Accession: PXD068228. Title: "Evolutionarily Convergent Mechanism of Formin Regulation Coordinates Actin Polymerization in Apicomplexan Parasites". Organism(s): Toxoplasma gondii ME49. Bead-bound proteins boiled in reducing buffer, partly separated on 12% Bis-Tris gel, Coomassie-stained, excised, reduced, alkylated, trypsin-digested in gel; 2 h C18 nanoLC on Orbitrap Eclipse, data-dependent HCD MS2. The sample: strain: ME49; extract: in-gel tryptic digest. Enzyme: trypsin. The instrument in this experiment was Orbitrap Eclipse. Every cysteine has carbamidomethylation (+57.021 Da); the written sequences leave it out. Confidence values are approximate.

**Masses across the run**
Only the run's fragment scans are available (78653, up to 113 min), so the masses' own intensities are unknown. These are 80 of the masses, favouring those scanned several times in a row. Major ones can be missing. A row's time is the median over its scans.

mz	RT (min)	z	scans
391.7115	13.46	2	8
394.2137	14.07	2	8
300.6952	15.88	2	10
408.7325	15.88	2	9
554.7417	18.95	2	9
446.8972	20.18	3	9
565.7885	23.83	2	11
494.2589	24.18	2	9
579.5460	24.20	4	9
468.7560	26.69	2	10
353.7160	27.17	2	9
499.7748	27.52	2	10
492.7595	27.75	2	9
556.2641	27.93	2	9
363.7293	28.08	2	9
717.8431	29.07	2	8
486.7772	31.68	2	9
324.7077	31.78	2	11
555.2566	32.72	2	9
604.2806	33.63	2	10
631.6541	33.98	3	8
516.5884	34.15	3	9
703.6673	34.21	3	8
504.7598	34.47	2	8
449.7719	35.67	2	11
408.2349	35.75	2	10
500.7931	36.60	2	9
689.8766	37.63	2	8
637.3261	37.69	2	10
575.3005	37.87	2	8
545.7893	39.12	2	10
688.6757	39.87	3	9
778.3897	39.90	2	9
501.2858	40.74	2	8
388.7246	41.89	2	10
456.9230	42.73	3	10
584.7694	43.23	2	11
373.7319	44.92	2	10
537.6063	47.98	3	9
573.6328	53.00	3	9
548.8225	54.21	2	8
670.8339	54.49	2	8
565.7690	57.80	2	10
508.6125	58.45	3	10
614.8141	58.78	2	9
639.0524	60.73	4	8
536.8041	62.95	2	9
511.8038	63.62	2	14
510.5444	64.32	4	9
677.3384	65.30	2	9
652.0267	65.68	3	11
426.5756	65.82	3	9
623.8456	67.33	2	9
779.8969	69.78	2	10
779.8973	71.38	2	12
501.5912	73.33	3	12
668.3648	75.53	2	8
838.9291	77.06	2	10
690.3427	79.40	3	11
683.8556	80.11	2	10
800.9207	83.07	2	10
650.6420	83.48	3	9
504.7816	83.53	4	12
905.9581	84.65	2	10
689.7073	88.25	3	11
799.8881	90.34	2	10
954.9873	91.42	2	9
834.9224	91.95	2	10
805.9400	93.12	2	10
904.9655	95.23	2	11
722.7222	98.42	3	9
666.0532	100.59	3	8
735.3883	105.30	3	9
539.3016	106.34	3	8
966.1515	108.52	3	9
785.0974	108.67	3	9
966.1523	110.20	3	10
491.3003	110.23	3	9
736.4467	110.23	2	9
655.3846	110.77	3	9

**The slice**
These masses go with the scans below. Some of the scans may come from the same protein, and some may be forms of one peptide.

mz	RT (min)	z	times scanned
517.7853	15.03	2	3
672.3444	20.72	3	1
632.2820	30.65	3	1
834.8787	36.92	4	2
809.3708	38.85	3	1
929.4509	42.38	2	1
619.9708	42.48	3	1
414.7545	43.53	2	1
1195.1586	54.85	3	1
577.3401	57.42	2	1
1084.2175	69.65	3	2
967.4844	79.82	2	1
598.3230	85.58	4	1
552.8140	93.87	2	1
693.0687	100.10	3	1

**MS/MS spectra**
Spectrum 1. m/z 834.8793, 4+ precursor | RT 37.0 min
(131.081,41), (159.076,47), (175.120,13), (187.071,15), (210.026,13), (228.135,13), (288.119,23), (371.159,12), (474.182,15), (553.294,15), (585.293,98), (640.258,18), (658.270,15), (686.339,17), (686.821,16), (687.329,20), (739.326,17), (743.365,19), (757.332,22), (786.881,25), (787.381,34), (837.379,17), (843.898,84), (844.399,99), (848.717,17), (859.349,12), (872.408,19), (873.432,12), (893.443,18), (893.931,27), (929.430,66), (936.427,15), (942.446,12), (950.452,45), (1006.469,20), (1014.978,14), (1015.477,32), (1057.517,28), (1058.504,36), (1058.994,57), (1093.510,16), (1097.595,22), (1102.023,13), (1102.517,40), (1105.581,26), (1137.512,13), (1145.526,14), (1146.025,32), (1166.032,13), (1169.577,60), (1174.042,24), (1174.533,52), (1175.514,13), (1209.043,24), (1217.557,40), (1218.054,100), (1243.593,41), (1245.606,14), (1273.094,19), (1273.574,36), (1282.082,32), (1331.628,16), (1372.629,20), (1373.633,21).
Ranked matches:
- SAEGETTVQSGSSSENVNSLEGEKGGETHCLR - 99%
Protein: PLU-1 family protein (TGRH88_004610, A0A7J6KE32)
Labelled peaks: 175.120 -> y1; 585.293 -> y4; 686.339 -> y5; 872.408 -> y7; 929.430 -> y8; 1057.517 -> y9; 1243.593 -> y11; 1372.629 -> y12; 686.821 -> y12^2; 743.365 -> y13^2; 786.881 -> y14^2; 843.898 -> y15^2; 893.443 -> y16^2; 950.452 -> y17^2; 1014.978 -> y18^2; 1058.504 -> y19^2; 1102.023 -> y20^2; 1145.526 -> y21^2; 1174.042 -> y22^2; 1217.557 -> y23^2; 159.076 -> b2; 288.119 -> b3; 474.182 -> b5; 1006.469 -> y18-NH3^2; 1093.510 -> y20-NH3^2; 1209.043 -> y23-NH3^2; 658.270 -> b7-H2O; 757.332 -> b8-H2O; 131.081 -> a2; 187.071 -> internal EG; 228.135 -> internal VQ; 687.329 -> y12^2 iso1; 787.381 -> y14^2 iso1; 844.399 -> y15^2 iso1; 1015.477 -> y18^2 iso1; 1146.025 -> y21^2 iso1; 1174.533 -> y22^2 iso1; 1218.054 -> y23^2 iso1; 1373.633 -> y12 iso1

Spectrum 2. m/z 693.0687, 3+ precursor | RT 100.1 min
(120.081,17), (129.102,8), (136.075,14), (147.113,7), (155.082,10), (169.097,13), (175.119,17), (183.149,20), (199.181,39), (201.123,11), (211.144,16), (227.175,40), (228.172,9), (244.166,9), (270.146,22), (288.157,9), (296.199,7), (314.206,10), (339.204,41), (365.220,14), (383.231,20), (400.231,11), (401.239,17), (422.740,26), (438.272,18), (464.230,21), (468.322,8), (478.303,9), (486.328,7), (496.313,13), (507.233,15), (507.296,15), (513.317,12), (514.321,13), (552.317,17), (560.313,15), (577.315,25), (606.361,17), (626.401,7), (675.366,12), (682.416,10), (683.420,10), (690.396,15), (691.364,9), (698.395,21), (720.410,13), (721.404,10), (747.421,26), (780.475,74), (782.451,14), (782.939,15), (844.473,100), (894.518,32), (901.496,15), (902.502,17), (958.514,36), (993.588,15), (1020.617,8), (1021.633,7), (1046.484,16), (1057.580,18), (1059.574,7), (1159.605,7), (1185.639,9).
Ranked matches:
- LLSSLPAPLQVNPGLLAAM[Oxidation]R - 99%
Protein: PLU-1 family protein (TGRH88_004610, A0A7J6KE32)
Labelled peaks: 175.119 -> y1; 464.230 -> y4; 577.315 -> y5; 690.396 -> y6; 747.421 -> y7; 844.473 -> y8; 422.740 -> y8^2; 958.514 -> y9; 1057.580 -> y10; 1185.639 -> y11; 698.395 -> y13^2; 227.175 -> b2; 314.206 -> b3; 401.239 -> b4; 514.321 -> b5; 682.416 -> b7; 1020.617 -> b10; 400.231 -> y4-CH4SO; 513.317 -> y5-CH4SO; 626.401 -> y6-CH4SO; 683.420 -> y7-CH4SO; 780.475 -> y8-CH4SO; 894.518 -> y9-CH4SO; 993.588 -> y10-CH4SO; 296.199 -> b3-H2O; 383.231 -> b4-H2O; 496.313 -> b5-H2O; 199.181 -> a2; 486.328 -> a5; 155.082 -> internal PG; 169.097 -> internal PA; 183.149 -> internal LP-CO; 201.123 -> internal LS; 211.144 -> internal LP; 270.146 -> internal LSS-H2O; 288.157 -> internal LSS; 339.204 -> internal PLQ; 438.272 -> internal PLQV; 507.296 -> internal PAPLQ; 552.317 -> internal PLQVN; 606.361 -> internal PAPLQV

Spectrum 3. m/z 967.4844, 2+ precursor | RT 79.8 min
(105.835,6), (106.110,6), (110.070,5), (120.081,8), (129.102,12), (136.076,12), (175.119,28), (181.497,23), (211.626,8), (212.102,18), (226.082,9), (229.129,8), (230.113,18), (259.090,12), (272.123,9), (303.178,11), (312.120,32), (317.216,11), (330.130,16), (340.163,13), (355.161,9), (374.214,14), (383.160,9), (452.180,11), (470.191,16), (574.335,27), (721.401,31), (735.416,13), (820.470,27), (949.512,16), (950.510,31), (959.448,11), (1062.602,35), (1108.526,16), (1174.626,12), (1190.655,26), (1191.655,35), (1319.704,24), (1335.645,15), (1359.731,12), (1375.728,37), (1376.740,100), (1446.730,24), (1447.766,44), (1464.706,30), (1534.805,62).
Ranked matches:
- EEAASAGQQLEVFSLAQR - 99%
Protein: PLU-1 family protein (TGRH88_004610, A0A7J6KE32)
Labelled peaks: 175.119 -> y1; 303.178 -> y2; 374.214 -> y3; 574.335 -> y5; 721.401 -> y6; 820.470 -> y7; 949.512 -> y8; 1062.602 -> y9; 1190.655 -> y10; 1375.728 -> y12; 259.090 -> b2; 330.130 -> b3; 312.120 -> b3-H2O; 383.160 -> b4-H2O; 470.191 -> b5-H2O; 212.102 -> internal AAS-H2O; 230.113 -> internal AAS; 272.123 -> internal EAA; 120.081 -> imm F; 1191.655 -> y10 iso1

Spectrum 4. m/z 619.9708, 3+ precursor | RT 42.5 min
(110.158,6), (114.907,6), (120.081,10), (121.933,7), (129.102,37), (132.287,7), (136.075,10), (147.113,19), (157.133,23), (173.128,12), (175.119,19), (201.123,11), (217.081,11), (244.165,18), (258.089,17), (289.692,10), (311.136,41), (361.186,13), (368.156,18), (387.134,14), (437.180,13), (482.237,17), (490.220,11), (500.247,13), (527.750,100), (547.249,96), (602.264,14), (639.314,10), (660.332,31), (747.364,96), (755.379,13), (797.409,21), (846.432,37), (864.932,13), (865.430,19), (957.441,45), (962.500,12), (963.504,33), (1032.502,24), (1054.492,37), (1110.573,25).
Ranked matches:
- AAQQTPSAAGEVSLGEEGR - 99%
Protein: PLU-1 family protein (TGRH88_004610, A0A7J6KE32)
Labelled peaks: 175.119 -> y1; 361.186 -> y3; 490.220 -> y4; 547.249 -> y5; 660.332 -> y6; 747.364 -> y7; 846.432 -> y8; 1032.502 -> y10; 500.247 -> b5; 755.379 -> b8; 482.237 -> b5-H2O

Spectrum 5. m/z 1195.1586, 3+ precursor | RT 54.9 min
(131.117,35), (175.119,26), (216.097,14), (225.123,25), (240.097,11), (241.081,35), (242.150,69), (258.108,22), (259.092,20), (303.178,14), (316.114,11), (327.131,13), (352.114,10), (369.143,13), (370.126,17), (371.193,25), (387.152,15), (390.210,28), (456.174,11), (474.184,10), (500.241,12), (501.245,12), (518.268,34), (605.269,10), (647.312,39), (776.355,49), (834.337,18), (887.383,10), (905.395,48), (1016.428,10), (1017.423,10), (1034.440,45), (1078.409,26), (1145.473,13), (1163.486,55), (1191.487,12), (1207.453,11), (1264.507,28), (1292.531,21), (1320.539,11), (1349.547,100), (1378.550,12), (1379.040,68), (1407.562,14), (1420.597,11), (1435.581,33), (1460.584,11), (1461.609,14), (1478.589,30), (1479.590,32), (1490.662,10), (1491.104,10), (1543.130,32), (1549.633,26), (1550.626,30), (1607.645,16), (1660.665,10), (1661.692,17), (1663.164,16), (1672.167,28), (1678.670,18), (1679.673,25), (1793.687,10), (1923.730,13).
Ranked matches:
- IQEESQLGGDRFEGDEDEAEGEEEEEEQSGAR - 99%
Protein: PLU-1 family protein (TGRH88_004610, A0A7J6KE32)
Labelled peaks: 175.119 -> y1; 303.178 -> y3; 390.210 -> y4; 518.268 -> y5; 647.312 -> y6; 776.355 -> y7; 905.395 -> y8; 1034.440 -> y9; 1163.486 -> y10; 1292.531 -> y11; 1349.547 -> y12; 1478.589 -> y13; 1549.633 -> y14; 1678.670 -> y15; 1793.687 -> y16; 1378.550 -> y25^2; 242.150 -> b2; 371.193 -> b3; 500.241 -> b4; 501.245 -> y5-NH3; 887.383 -> y8-H2O; 1016.428 -> y9-H2O; 1017.423 -> y9-NH3; 1145.473 -> y10-H2O; 1460.584 -> y13-H2O; 1660.665 -> y15-H2O; 1663.164 -> y30-NH3^2; 225.123 -> b2-NH3; 216.097 -> internal SQ; 240.097 -> internal QE-H2O; 241.081 -> internal EE-H2O; 258.108 -> internal QE; 259.092 -> internal EE; 316.114 -> internal DEA; 369.143 -> internal QEE-H2O; 387.152 -> internal QEE; 474.184 -> internal QEES; 1479.590 -> y13 iso1; 1550.626 -> y14 iso1; 1679.673 -> y15 iso1

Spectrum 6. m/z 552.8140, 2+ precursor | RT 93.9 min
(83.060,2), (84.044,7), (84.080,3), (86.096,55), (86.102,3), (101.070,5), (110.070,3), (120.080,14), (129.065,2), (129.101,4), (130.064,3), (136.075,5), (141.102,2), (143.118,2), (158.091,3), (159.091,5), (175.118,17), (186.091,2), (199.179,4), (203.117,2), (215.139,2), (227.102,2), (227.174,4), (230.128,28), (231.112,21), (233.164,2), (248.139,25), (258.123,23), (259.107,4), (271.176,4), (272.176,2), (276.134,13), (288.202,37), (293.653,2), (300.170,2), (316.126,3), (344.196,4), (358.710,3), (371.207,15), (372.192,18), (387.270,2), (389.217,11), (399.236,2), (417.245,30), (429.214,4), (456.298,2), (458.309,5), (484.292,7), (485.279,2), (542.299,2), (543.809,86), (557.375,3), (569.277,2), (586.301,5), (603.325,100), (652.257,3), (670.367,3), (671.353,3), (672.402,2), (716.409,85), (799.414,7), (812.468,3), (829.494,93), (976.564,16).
Ranked matches:
- QFLLWELR - 99%
Protein: PLU-1 family protein (TGRH88_004610, A0A7J6KE32)
Labelled peaks: 175.118 -> y1; 288.202 -> y2; 417.245 -> y3; 603.325 -> y4; 716.409 -> y5; 358.710 -> y5^2; 829.494 -> y6; 976.564 -> y7; 276.134 -> b2; 389.217 -> b3; 158.091 -> y1-NH3; 271.176 -> y2-NH3; 399.236 -> y3-H2O; 586.301 -> y4-NH3; 293.653 -> y4-NH3^2; 812.468 -> y6-NH3; 258.123 -> b2-H2O; 259.107 -> b2-NH3; 371.207 -> b3-H2O; 372.192 -> b3-NH3; 484.292 -> b4-H2O; 485.279 -> b4-NH3; 670.367 -> b5-H2O; 671.353 -> b5-NH3; 799.414 -> b6-H2O; 101.070 -> a1; 248.139 -> a2; 543.809 -> parent-H2O^2; 199.179 -> internal LL-CO; 227.174 -> internal LL; 272.176 -> internal LW-CO; 300.170 -> internal LW; 316.126 -> internal WE; 429.214 -> internal LWE; 542.299 -> internal LLWE; 84.044 -> imm E-H2O; 86.096 -> imm L/I; 120.080 -> imm F; 159.091 -> imm W

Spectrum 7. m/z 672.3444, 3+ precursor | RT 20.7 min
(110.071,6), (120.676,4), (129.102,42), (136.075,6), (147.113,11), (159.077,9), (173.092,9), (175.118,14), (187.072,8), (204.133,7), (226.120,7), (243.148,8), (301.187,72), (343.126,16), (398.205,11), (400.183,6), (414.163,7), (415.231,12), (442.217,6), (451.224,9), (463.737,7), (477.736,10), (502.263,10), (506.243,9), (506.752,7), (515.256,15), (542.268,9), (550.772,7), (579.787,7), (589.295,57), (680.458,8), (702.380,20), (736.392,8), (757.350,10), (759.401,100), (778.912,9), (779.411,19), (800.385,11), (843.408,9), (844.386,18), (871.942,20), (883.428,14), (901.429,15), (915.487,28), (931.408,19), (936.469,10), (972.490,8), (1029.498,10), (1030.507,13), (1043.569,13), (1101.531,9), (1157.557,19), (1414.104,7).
Ranked matches:
- KNPSQSSATAGAGVGISSNPGK - 99%
Protein: PLU-1 family protein (TGRH88_004610, A0A7J6KE32)
Labelled peaks: 147.113 -> y1; 204.133 -> y2; 301.187 -> y3; 415.231 -> y4; 502.263 -> y5; 589.295 -> y6; 702.380 -> y7; 759.401 -> y8; 915.487 -> y10; 243.148 -> b2; 800.385 -> b8; 451.224 -> b9^2; 1029.498 -> b11; 515.256 -> b11^2; 550.772 -> b12^2; 1157.557 -> b13; 129.102 -> y1-H2O; 398.205 -> y4-NH3; 226.120 -> b2-NH3; 883.428 -> b9-H2O; 442.217 -> b9-H2O^2; 477.736 -> b10-H2O^2; 506.243 -> b11-H2O^2; 159.077 -> internal SA; 173.092 -> internal AT; 400.183 -> internal PSQS

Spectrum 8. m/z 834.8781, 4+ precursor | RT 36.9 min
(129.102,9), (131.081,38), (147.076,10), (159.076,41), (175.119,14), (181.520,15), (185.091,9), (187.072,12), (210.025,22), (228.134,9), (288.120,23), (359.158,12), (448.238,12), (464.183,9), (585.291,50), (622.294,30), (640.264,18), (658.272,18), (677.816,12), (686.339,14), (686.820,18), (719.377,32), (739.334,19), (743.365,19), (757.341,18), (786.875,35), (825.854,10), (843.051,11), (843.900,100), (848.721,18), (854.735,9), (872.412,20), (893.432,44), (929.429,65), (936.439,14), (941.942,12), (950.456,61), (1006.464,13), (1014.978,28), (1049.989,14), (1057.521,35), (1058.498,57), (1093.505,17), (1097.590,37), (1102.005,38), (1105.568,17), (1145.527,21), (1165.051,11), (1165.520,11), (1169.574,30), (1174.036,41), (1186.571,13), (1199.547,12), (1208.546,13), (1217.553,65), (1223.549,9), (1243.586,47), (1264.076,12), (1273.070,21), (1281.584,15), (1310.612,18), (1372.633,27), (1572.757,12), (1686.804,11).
The same precursor as scan 1 and at about the same time. Shared peaks include scan 1's y16^2, y17^2, y18^2, y19^2, y20^2, y21^2, y22^2 and y23^2.
Ranked matches:
- SAEGETTVQSGSSSENVNSLEGEKGGETHCLR - 99%
Protein: PLU-1 family protein (TGRH88_004610, A0A7J6KE32)
Labelled peaks: 175.119 -> y1; 448.238 -> y3; 585.291 -> y4; 686.339 -> y5; 872.412 -> y7; 929.429 -> y8; 1057.521 -> y9; 1186.571 -> y10; 1243.586 -> y11; 622.294 -> y11^2; 1372.633 -> y12; 686.820 -> y12^2; 743.365 -> y13^2; 1572.757 -> y14; 786.875 -> y14^2; 1686.804 -> y15; 843.900 -> y15^2; 893.432 -> y16^2; 950.456 -> y17^2; 1014.978 -> y18^2; 1058.498 -> y19^2; 1102.005 -> y20^2; 1145.527 -> y21^2; 1174.036 -> y22^2; 1217.553 -> y23^2; 1281.584 -> y24^2; 854.735 -> y24^3; 159.076 -> b2; 288.120 -> b3; 677.816 -> y12-H2O^2; 941.942 -> y17-NH3^2; 1006.464 -> y18-NH3^2; 1049.989 -> y19-NH3^2; 1093.505 -> y20-NH3^2; 1165.520 -> y22-NH3^2; 1208.546 -> y23-H2O^2; 1273.070 -> y24-NH3^2; 658.272 -> b7-H2O; 757.341 -> b8-H2O; 131.081 -> a2; 187.072 -> internal EG; 228.134 -> internal VQ

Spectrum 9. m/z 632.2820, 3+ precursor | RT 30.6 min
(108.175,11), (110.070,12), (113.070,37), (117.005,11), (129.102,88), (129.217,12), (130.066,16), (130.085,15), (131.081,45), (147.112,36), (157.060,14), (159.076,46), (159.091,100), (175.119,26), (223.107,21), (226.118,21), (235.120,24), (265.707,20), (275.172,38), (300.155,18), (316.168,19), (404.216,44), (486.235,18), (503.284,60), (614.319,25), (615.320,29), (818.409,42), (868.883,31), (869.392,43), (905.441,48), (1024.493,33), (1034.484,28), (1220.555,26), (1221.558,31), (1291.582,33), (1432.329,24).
Ranked matches:
- GTSDDKAGEESWEVEGAK - 99%
Protein: PLU-1 family protein (TGRH88_004610, A0A7J6KE32)
Labelled peaks: 147.112 -> y1; 275.172 -> y3; 404.216 -> y4; 503.284 -> y5; 818.409 -> y7; 905.441 -> y8; 1034.484 -> y9; 1220.555 -> y11; 1291.582 -> y12; 868.883 -> y16^2; 159.076 -> b2; 129.102 -> y1-H2O; 130.085 -> y1-NH3; 614.319 -> y6-H2O; 131.081 -> a2; 159.091 -> imm W; 869.392 -> y16^2 iso1; 1221.558 -> y11 iso1

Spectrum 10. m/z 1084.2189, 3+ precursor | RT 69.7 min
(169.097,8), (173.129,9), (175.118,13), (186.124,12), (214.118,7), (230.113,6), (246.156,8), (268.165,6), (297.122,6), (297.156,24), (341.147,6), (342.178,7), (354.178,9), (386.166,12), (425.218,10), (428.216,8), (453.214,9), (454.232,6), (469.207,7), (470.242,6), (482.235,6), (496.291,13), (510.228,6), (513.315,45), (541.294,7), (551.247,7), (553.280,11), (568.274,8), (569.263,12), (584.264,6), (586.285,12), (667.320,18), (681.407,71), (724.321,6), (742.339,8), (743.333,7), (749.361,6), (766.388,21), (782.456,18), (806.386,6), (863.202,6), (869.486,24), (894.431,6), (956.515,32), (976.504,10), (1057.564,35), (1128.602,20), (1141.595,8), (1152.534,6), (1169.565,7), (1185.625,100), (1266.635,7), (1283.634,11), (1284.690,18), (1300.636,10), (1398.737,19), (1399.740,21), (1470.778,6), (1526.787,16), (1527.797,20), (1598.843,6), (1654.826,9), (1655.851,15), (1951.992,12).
Ranked matches:
- TVGDNVSSPTSAALPAQGAGANVGATSSTPAPGIAR - 90%
Protein: PLU-1 family protein (TGRH88_004610, A0A7J6KE32)
Labelled peaks: 175.118 -> y1; 246.156 -> y2; 513.315 -> y5; 681.407 -> y7; 782.456 -> y8; 869.486 -> y9; 956.515 -> y10; 1057.564 -> y11; 1128.602 -> y12; 1185.625 -> y13; 1284.690 -> y14; 1398.737 -> y15; 1526.787 -> y17; 586.285 -> b6; 1300.636 -> b14; 496.291 -> y5-NH3; 469.207 -> b5-H2O; 568.274 -> b6-H2O; 569.263 -> b6-NH3; 742.339 -> b8-H2O; 173.129 -> a2; 169.097 -> internal PA; 186.124 -> internal NV-CO; 214.118 -> internal NV; 230.113 -> internal SAA; 268.165 -> internal PGI; 297.156 -> internal PAQ; 342.178 -> internal GANV; 354.178 -> internal PAQG; 386.166 -> internal VGDN; 425.218 -> internal PAQGA; 428.216 -> internal PTSAA; 482.235 -> internal PAQGAG; 1399.740 -> y15 iso1; 1527.797 -> y17 iso1

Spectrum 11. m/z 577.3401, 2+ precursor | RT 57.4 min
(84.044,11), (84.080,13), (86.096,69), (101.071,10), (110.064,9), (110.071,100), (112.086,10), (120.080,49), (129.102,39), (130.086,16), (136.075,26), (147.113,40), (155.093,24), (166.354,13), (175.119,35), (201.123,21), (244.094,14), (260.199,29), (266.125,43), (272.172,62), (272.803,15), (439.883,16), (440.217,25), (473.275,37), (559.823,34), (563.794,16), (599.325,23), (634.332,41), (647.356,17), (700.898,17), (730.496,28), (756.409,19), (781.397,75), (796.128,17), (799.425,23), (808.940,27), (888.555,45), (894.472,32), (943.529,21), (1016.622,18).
Ranked matches:
- HQASPLFILK - 99%
Protein: PLU-1 family protein (TGRH88_004610, A0A7J6KE32)
Labelled peaks: 147.113 -> y1; 260.199 -> y2; 730.496 -> y6; 888.555 -> y8; 1016.622 -> y9; 266.125 -> b2; 634.332 -> b6; 781.397 -> b7; 894.472 -> b8; 129.102 -> y1-H2O; 130.086 -> y1-NH3; 84.044 -> imm Q-NH3; 84.080 -> imm K-NH3; 86.096 -> imm L/I; 101.071 -> imm Q; 110.071 -> imm H; 120.080 -> imm F

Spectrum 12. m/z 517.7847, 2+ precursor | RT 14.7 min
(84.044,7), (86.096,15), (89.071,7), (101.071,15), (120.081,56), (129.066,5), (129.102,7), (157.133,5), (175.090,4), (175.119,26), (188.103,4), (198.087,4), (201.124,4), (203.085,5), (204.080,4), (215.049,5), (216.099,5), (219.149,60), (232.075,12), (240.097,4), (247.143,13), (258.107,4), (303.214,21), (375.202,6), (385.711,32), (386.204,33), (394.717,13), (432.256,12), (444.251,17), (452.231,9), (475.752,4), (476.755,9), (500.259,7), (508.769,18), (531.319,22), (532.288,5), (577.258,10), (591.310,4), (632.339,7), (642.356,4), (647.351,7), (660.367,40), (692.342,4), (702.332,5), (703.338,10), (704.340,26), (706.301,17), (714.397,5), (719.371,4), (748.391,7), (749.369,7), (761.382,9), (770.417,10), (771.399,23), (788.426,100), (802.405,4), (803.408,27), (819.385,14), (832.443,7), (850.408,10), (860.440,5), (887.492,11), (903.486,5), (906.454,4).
Ranked matches:
- FVQEVEKR - 99%
Protein: PLU-1 family protein (TGRH88_004610, A0A7J6KE32)
Labelled peaks: 175.119 -> y1; 303.214 -> y2; 432.256 -> y3; 531.319 -> y4; 660.367 -> y5; 788.426 -> y6; 394.717 -> y6^2; 887.492 -> y7; 444.251 -> y7^2; 247.143 -> b2; 375.202 -> b3; 642.356 -> y5-H2O; 770.417 -> y6-H2O; 771.399 -> y6-NH3; 385.711 -> y6-H2O^2; 386.204 -> y6-NH3^2; 219.149 -> a2; 240.097 -> internal QE-H2O; 258.107 -> internal QE; 84.044 -> imm E-H2O; 101.071 -> imm Q; 120.081 -> imm F

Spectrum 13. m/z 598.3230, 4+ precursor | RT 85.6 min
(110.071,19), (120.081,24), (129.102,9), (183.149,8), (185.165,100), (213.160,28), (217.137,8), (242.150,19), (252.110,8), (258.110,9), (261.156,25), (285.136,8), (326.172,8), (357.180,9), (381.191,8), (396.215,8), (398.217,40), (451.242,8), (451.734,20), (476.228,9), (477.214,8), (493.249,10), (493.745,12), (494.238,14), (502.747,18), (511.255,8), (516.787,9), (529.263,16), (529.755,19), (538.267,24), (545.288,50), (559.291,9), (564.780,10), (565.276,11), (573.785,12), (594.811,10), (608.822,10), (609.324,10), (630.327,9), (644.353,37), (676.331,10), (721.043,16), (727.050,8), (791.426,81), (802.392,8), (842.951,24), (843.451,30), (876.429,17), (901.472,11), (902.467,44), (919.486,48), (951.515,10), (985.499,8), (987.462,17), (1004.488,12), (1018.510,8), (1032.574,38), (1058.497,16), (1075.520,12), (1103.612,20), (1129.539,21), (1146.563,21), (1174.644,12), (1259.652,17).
Ranked matches:
- VLQEVHPLDGQAALQFVFHNK - 99%
Protein: PLU-1 family protein (TGRH88_004610, A0A7J6KE32)
Labelled peaks: 261.156 -> y2; 398.217 -> y3; 545.288 -> y4; 644.353 -> y5; 791.426 -> y6; 396.215 -> y6^2; 919.486 -> y7; 1032.574 -> y8; 516.787 -> y8^2; 1103.612 -> y9; 1174.644 -> y10; 842.951 -> y15^2; 213.160 -> b2; 608.822 -> b11^2; 129.102 -> y1-H2O; 381.191 -> y3-NH3; 902.467 -> y7-NH3; 451.734 -> y7-NH3^2; 185.165 -> a2; 242.150 -> internal LQ; 252.110 -> internal HN; 258.110 -> internal QE; 285.136 -> internal FH; 326.172 -> internal PLD; 357.180 -> internal QEV; 494.238 -> internal QEVH; 511.255 -> internal PLDGQ; 110.071 -> imm H; 120.081 -> imm F; 609.324 -> b11^2 iso1; 843.451 -> y15^2 iso1

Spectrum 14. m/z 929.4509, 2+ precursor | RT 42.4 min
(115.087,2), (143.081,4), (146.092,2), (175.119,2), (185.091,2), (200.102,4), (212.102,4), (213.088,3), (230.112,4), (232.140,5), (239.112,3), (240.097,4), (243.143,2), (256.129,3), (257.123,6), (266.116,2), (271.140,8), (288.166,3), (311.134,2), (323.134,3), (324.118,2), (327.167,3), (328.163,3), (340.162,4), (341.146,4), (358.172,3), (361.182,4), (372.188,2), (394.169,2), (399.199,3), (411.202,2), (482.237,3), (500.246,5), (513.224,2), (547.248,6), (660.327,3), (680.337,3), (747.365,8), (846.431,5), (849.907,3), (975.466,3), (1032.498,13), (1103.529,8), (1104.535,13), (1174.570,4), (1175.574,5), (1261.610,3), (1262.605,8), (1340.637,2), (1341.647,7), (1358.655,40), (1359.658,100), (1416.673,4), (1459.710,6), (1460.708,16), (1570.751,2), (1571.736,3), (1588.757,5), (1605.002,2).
Same neutral mass as scan 4, at another charge and at about the same time. Recurring here: that scan's b5, y1, y3, y5, y6, y7, y8 and y10.
Ranked matches:
- AAQQTPSAAGEVSLGEEGR - 99%
Protein: PLU-1 family protein (TGRH88_004610, A0A7J6KE32)
Labelled peaks: 175.119 -> y1; 232.140 -> y2; 361.182 -> y3; 547.248 -> y5; 660.327 -> y6; 747.365 -> y7; 846.431 -> y8; 975.466 -> y9; 1032.498 -> y10; 1103.529 -> y11; 1174.570 -> y12; 1261.610 -> y13; 1358.655 -> y14; 1459.710 -> y15; 143.081 -> b2; 271.140 -> b3; 399.199 -> b4; 500.246 -> b5; 1340.637 -> y14-H2O; 1341.647 -> y14-NH3; 1570.751 -> y16-NH3; 849.907 -> y17-NH3^2; 482.237 -> b5-H2O; 115.087 -> a2; 243.143 -> a3; 200.102 -> internal AAG; 212.102 -> internal SAA-H2O; 230.112 -> internal SAA; 256.129 -> internal PSA; 327.167 -> internal QTP; 328.163 -> internal AQQ; 340.162 -> internal QQT-H2O; 358.172 -> internal QQT; 1175.574 -> y12 iso1

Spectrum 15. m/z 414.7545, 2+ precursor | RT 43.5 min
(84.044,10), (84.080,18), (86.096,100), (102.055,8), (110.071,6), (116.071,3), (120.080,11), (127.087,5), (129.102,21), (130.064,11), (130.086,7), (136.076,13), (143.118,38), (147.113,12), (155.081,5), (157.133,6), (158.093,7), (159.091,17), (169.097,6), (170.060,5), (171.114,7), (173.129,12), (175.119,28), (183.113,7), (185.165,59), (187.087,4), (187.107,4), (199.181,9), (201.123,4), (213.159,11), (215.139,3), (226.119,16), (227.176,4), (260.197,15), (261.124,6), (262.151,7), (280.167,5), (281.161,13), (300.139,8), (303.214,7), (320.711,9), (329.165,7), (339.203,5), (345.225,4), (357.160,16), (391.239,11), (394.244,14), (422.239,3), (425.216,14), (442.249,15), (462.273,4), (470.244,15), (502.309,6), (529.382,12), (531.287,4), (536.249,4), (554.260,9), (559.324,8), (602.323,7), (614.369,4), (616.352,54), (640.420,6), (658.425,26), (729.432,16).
Ranked matches:
- VLGPAMIK - 99%
Protein: PLU-1 family protein (TGRH88_004610, A0A7J6KE32)
Labelled peaks: 147.113 -> y1; 260.197 -> y2; 391.239 -> y3; 462.273 -> y4; 559.324 -> y5; 280.167 -> y5^2; 616.352 -> y6; 729.432 -> y7; 213.159 -> b2; 129.102 -> y1-H2O; 130.086 -> y1-NH3; 185.165 -> a2; 226.119 -> internal GPA; 300.139 -> internal PAM; 339.203 -> internal LGPA; 357.160 -> internal GPAM; 84.080 -> imm K-NH3; 86.096 -> imm L/I

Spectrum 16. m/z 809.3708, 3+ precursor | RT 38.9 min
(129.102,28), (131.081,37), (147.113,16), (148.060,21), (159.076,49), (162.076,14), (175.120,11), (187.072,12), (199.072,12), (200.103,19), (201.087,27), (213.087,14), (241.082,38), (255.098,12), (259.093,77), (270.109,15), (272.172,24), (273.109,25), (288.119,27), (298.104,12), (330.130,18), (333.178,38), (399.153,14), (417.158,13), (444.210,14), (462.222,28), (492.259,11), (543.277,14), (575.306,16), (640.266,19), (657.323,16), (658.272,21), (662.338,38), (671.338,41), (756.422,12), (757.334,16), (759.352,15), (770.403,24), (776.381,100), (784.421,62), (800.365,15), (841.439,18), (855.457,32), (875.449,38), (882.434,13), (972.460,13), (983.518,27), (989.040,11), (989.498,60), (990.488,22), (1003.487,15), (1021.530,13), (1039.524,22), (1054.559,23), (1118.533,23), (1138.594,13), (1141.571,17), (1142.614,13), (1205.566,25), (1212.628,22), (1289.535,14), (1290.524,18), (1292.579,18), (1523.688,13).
Against scan 1, this peptide measures about 910.40 Da lighter. Recurring here: that scan's b2 and b3. Moved by the same mass: scan 1's y12 to 462.222 (y4 here).
Ranked matches:
- SAEGETTVQSGSSSENVNSLEGEK - 90%
Protein: PLU-1 family protein (TGRH88_004610, A0A7J6KE32)
Labelled peaks: 147.113 -> y1; 333.178 -> y3; 462.222 -> y4; 575.306 -> y5; 662.338 -> y6; 776.381 -> y7; 875.449 -> y8; 989.498 -> y9; 1118.533 -> y10; 1205.566 -> y11; 1523.688 -> y15; 159.076 -> b2; 288.119 -> b3; 129.102 -> y1-H2O; 444.210 -> y4-H2O; 759.352 -> y7-NH3; 972.460 -> y9-NH3; 270.109 -> b3-H2O; 658.272 -> b7-H2O; 757.334 -> b8-H2O; 131.081 -> a2; 187.072 -> internal EG; 201.087 -> internal AE

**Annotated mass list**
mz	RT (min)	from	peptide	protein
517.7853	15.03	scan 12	FVQEVEKR	PLU-1 family protein (A0A7J6KE32)
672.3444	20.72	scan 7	KNPSQSSATAGAGVGISSNPGK	PLU-1 family protein (A0A7J6KE32)
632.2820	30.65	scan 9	GTSDDKAGEESWEVEGAK	PLU-1 family protein (A0A7J6KE32)
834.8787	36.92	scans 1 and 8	SAEGETTVQSGSSSENVNSLEGEKGGETHCLR	PLU-1 family protein (A0A7J6KE32)
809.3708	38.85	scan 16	SAEGETTVQSGSSSENVNSLEGEK	PLU-1 family protein (A0A7J6KE32)
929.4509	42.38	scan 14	AAQQTPSAAGEVSLGEEGR	PLU-1 family protein (A0A7J6KE32)
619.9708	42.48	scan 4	AAQQTPSAAGEVSLGEEGR	PLU-1 family protein (A0A7J6KE32)
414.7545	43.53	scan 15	VLGPAMIK	PLU-1 family protein (A0A7J6KE32)
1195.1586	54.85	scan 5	IQEESQLGGDRFEGDEDEAEGEEEEEEQSGAR	PLU-1 family protein (A0A7J6KE32)
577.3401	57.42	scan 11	HQASPLFILK	PLU-1 family protein (A0A7J6KE32)
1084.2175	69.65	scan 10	TVGDNVSSPTSAALPAQGAGANVGATSSTPAPGIAR	PLU-1 family protein (A0A7J6KE32)
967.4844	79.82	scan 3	EEAASAGQQLEVFSLAQR	PLU-1 family protein (A0A7J6KE32)
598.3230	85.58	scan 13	VLQEVHPLDGQAALQFVFHNK	PLU-1 family protein (A0A7J6KE32)
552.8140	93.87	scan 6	QFLLWELR	PLU-1 family protein (A0A7J6KE32)
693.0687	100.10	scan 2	LLSSLPAPLQVNPGLLAAM[Oxidation]R	PLU-1 family protein (A0A7J6KE32)

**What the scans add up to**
- Scans 1, 2, 3, 4, 5, 6, 7, 8, 9, 10, 11, 12, 13, 14, 15 and 16: 14 peptides of PLU-1 family protein (TGRH88_004610, A0A7J6KE32). These scans cover residues 2770-2777, 2786-2836, 2982-3017, 3108-3128, 3158-3175, 3233-3250, 3253-3260, 3378-3409, 3449-3458, 3498-3517, 3643-3664 and 3721-3728 of its 8088 residues.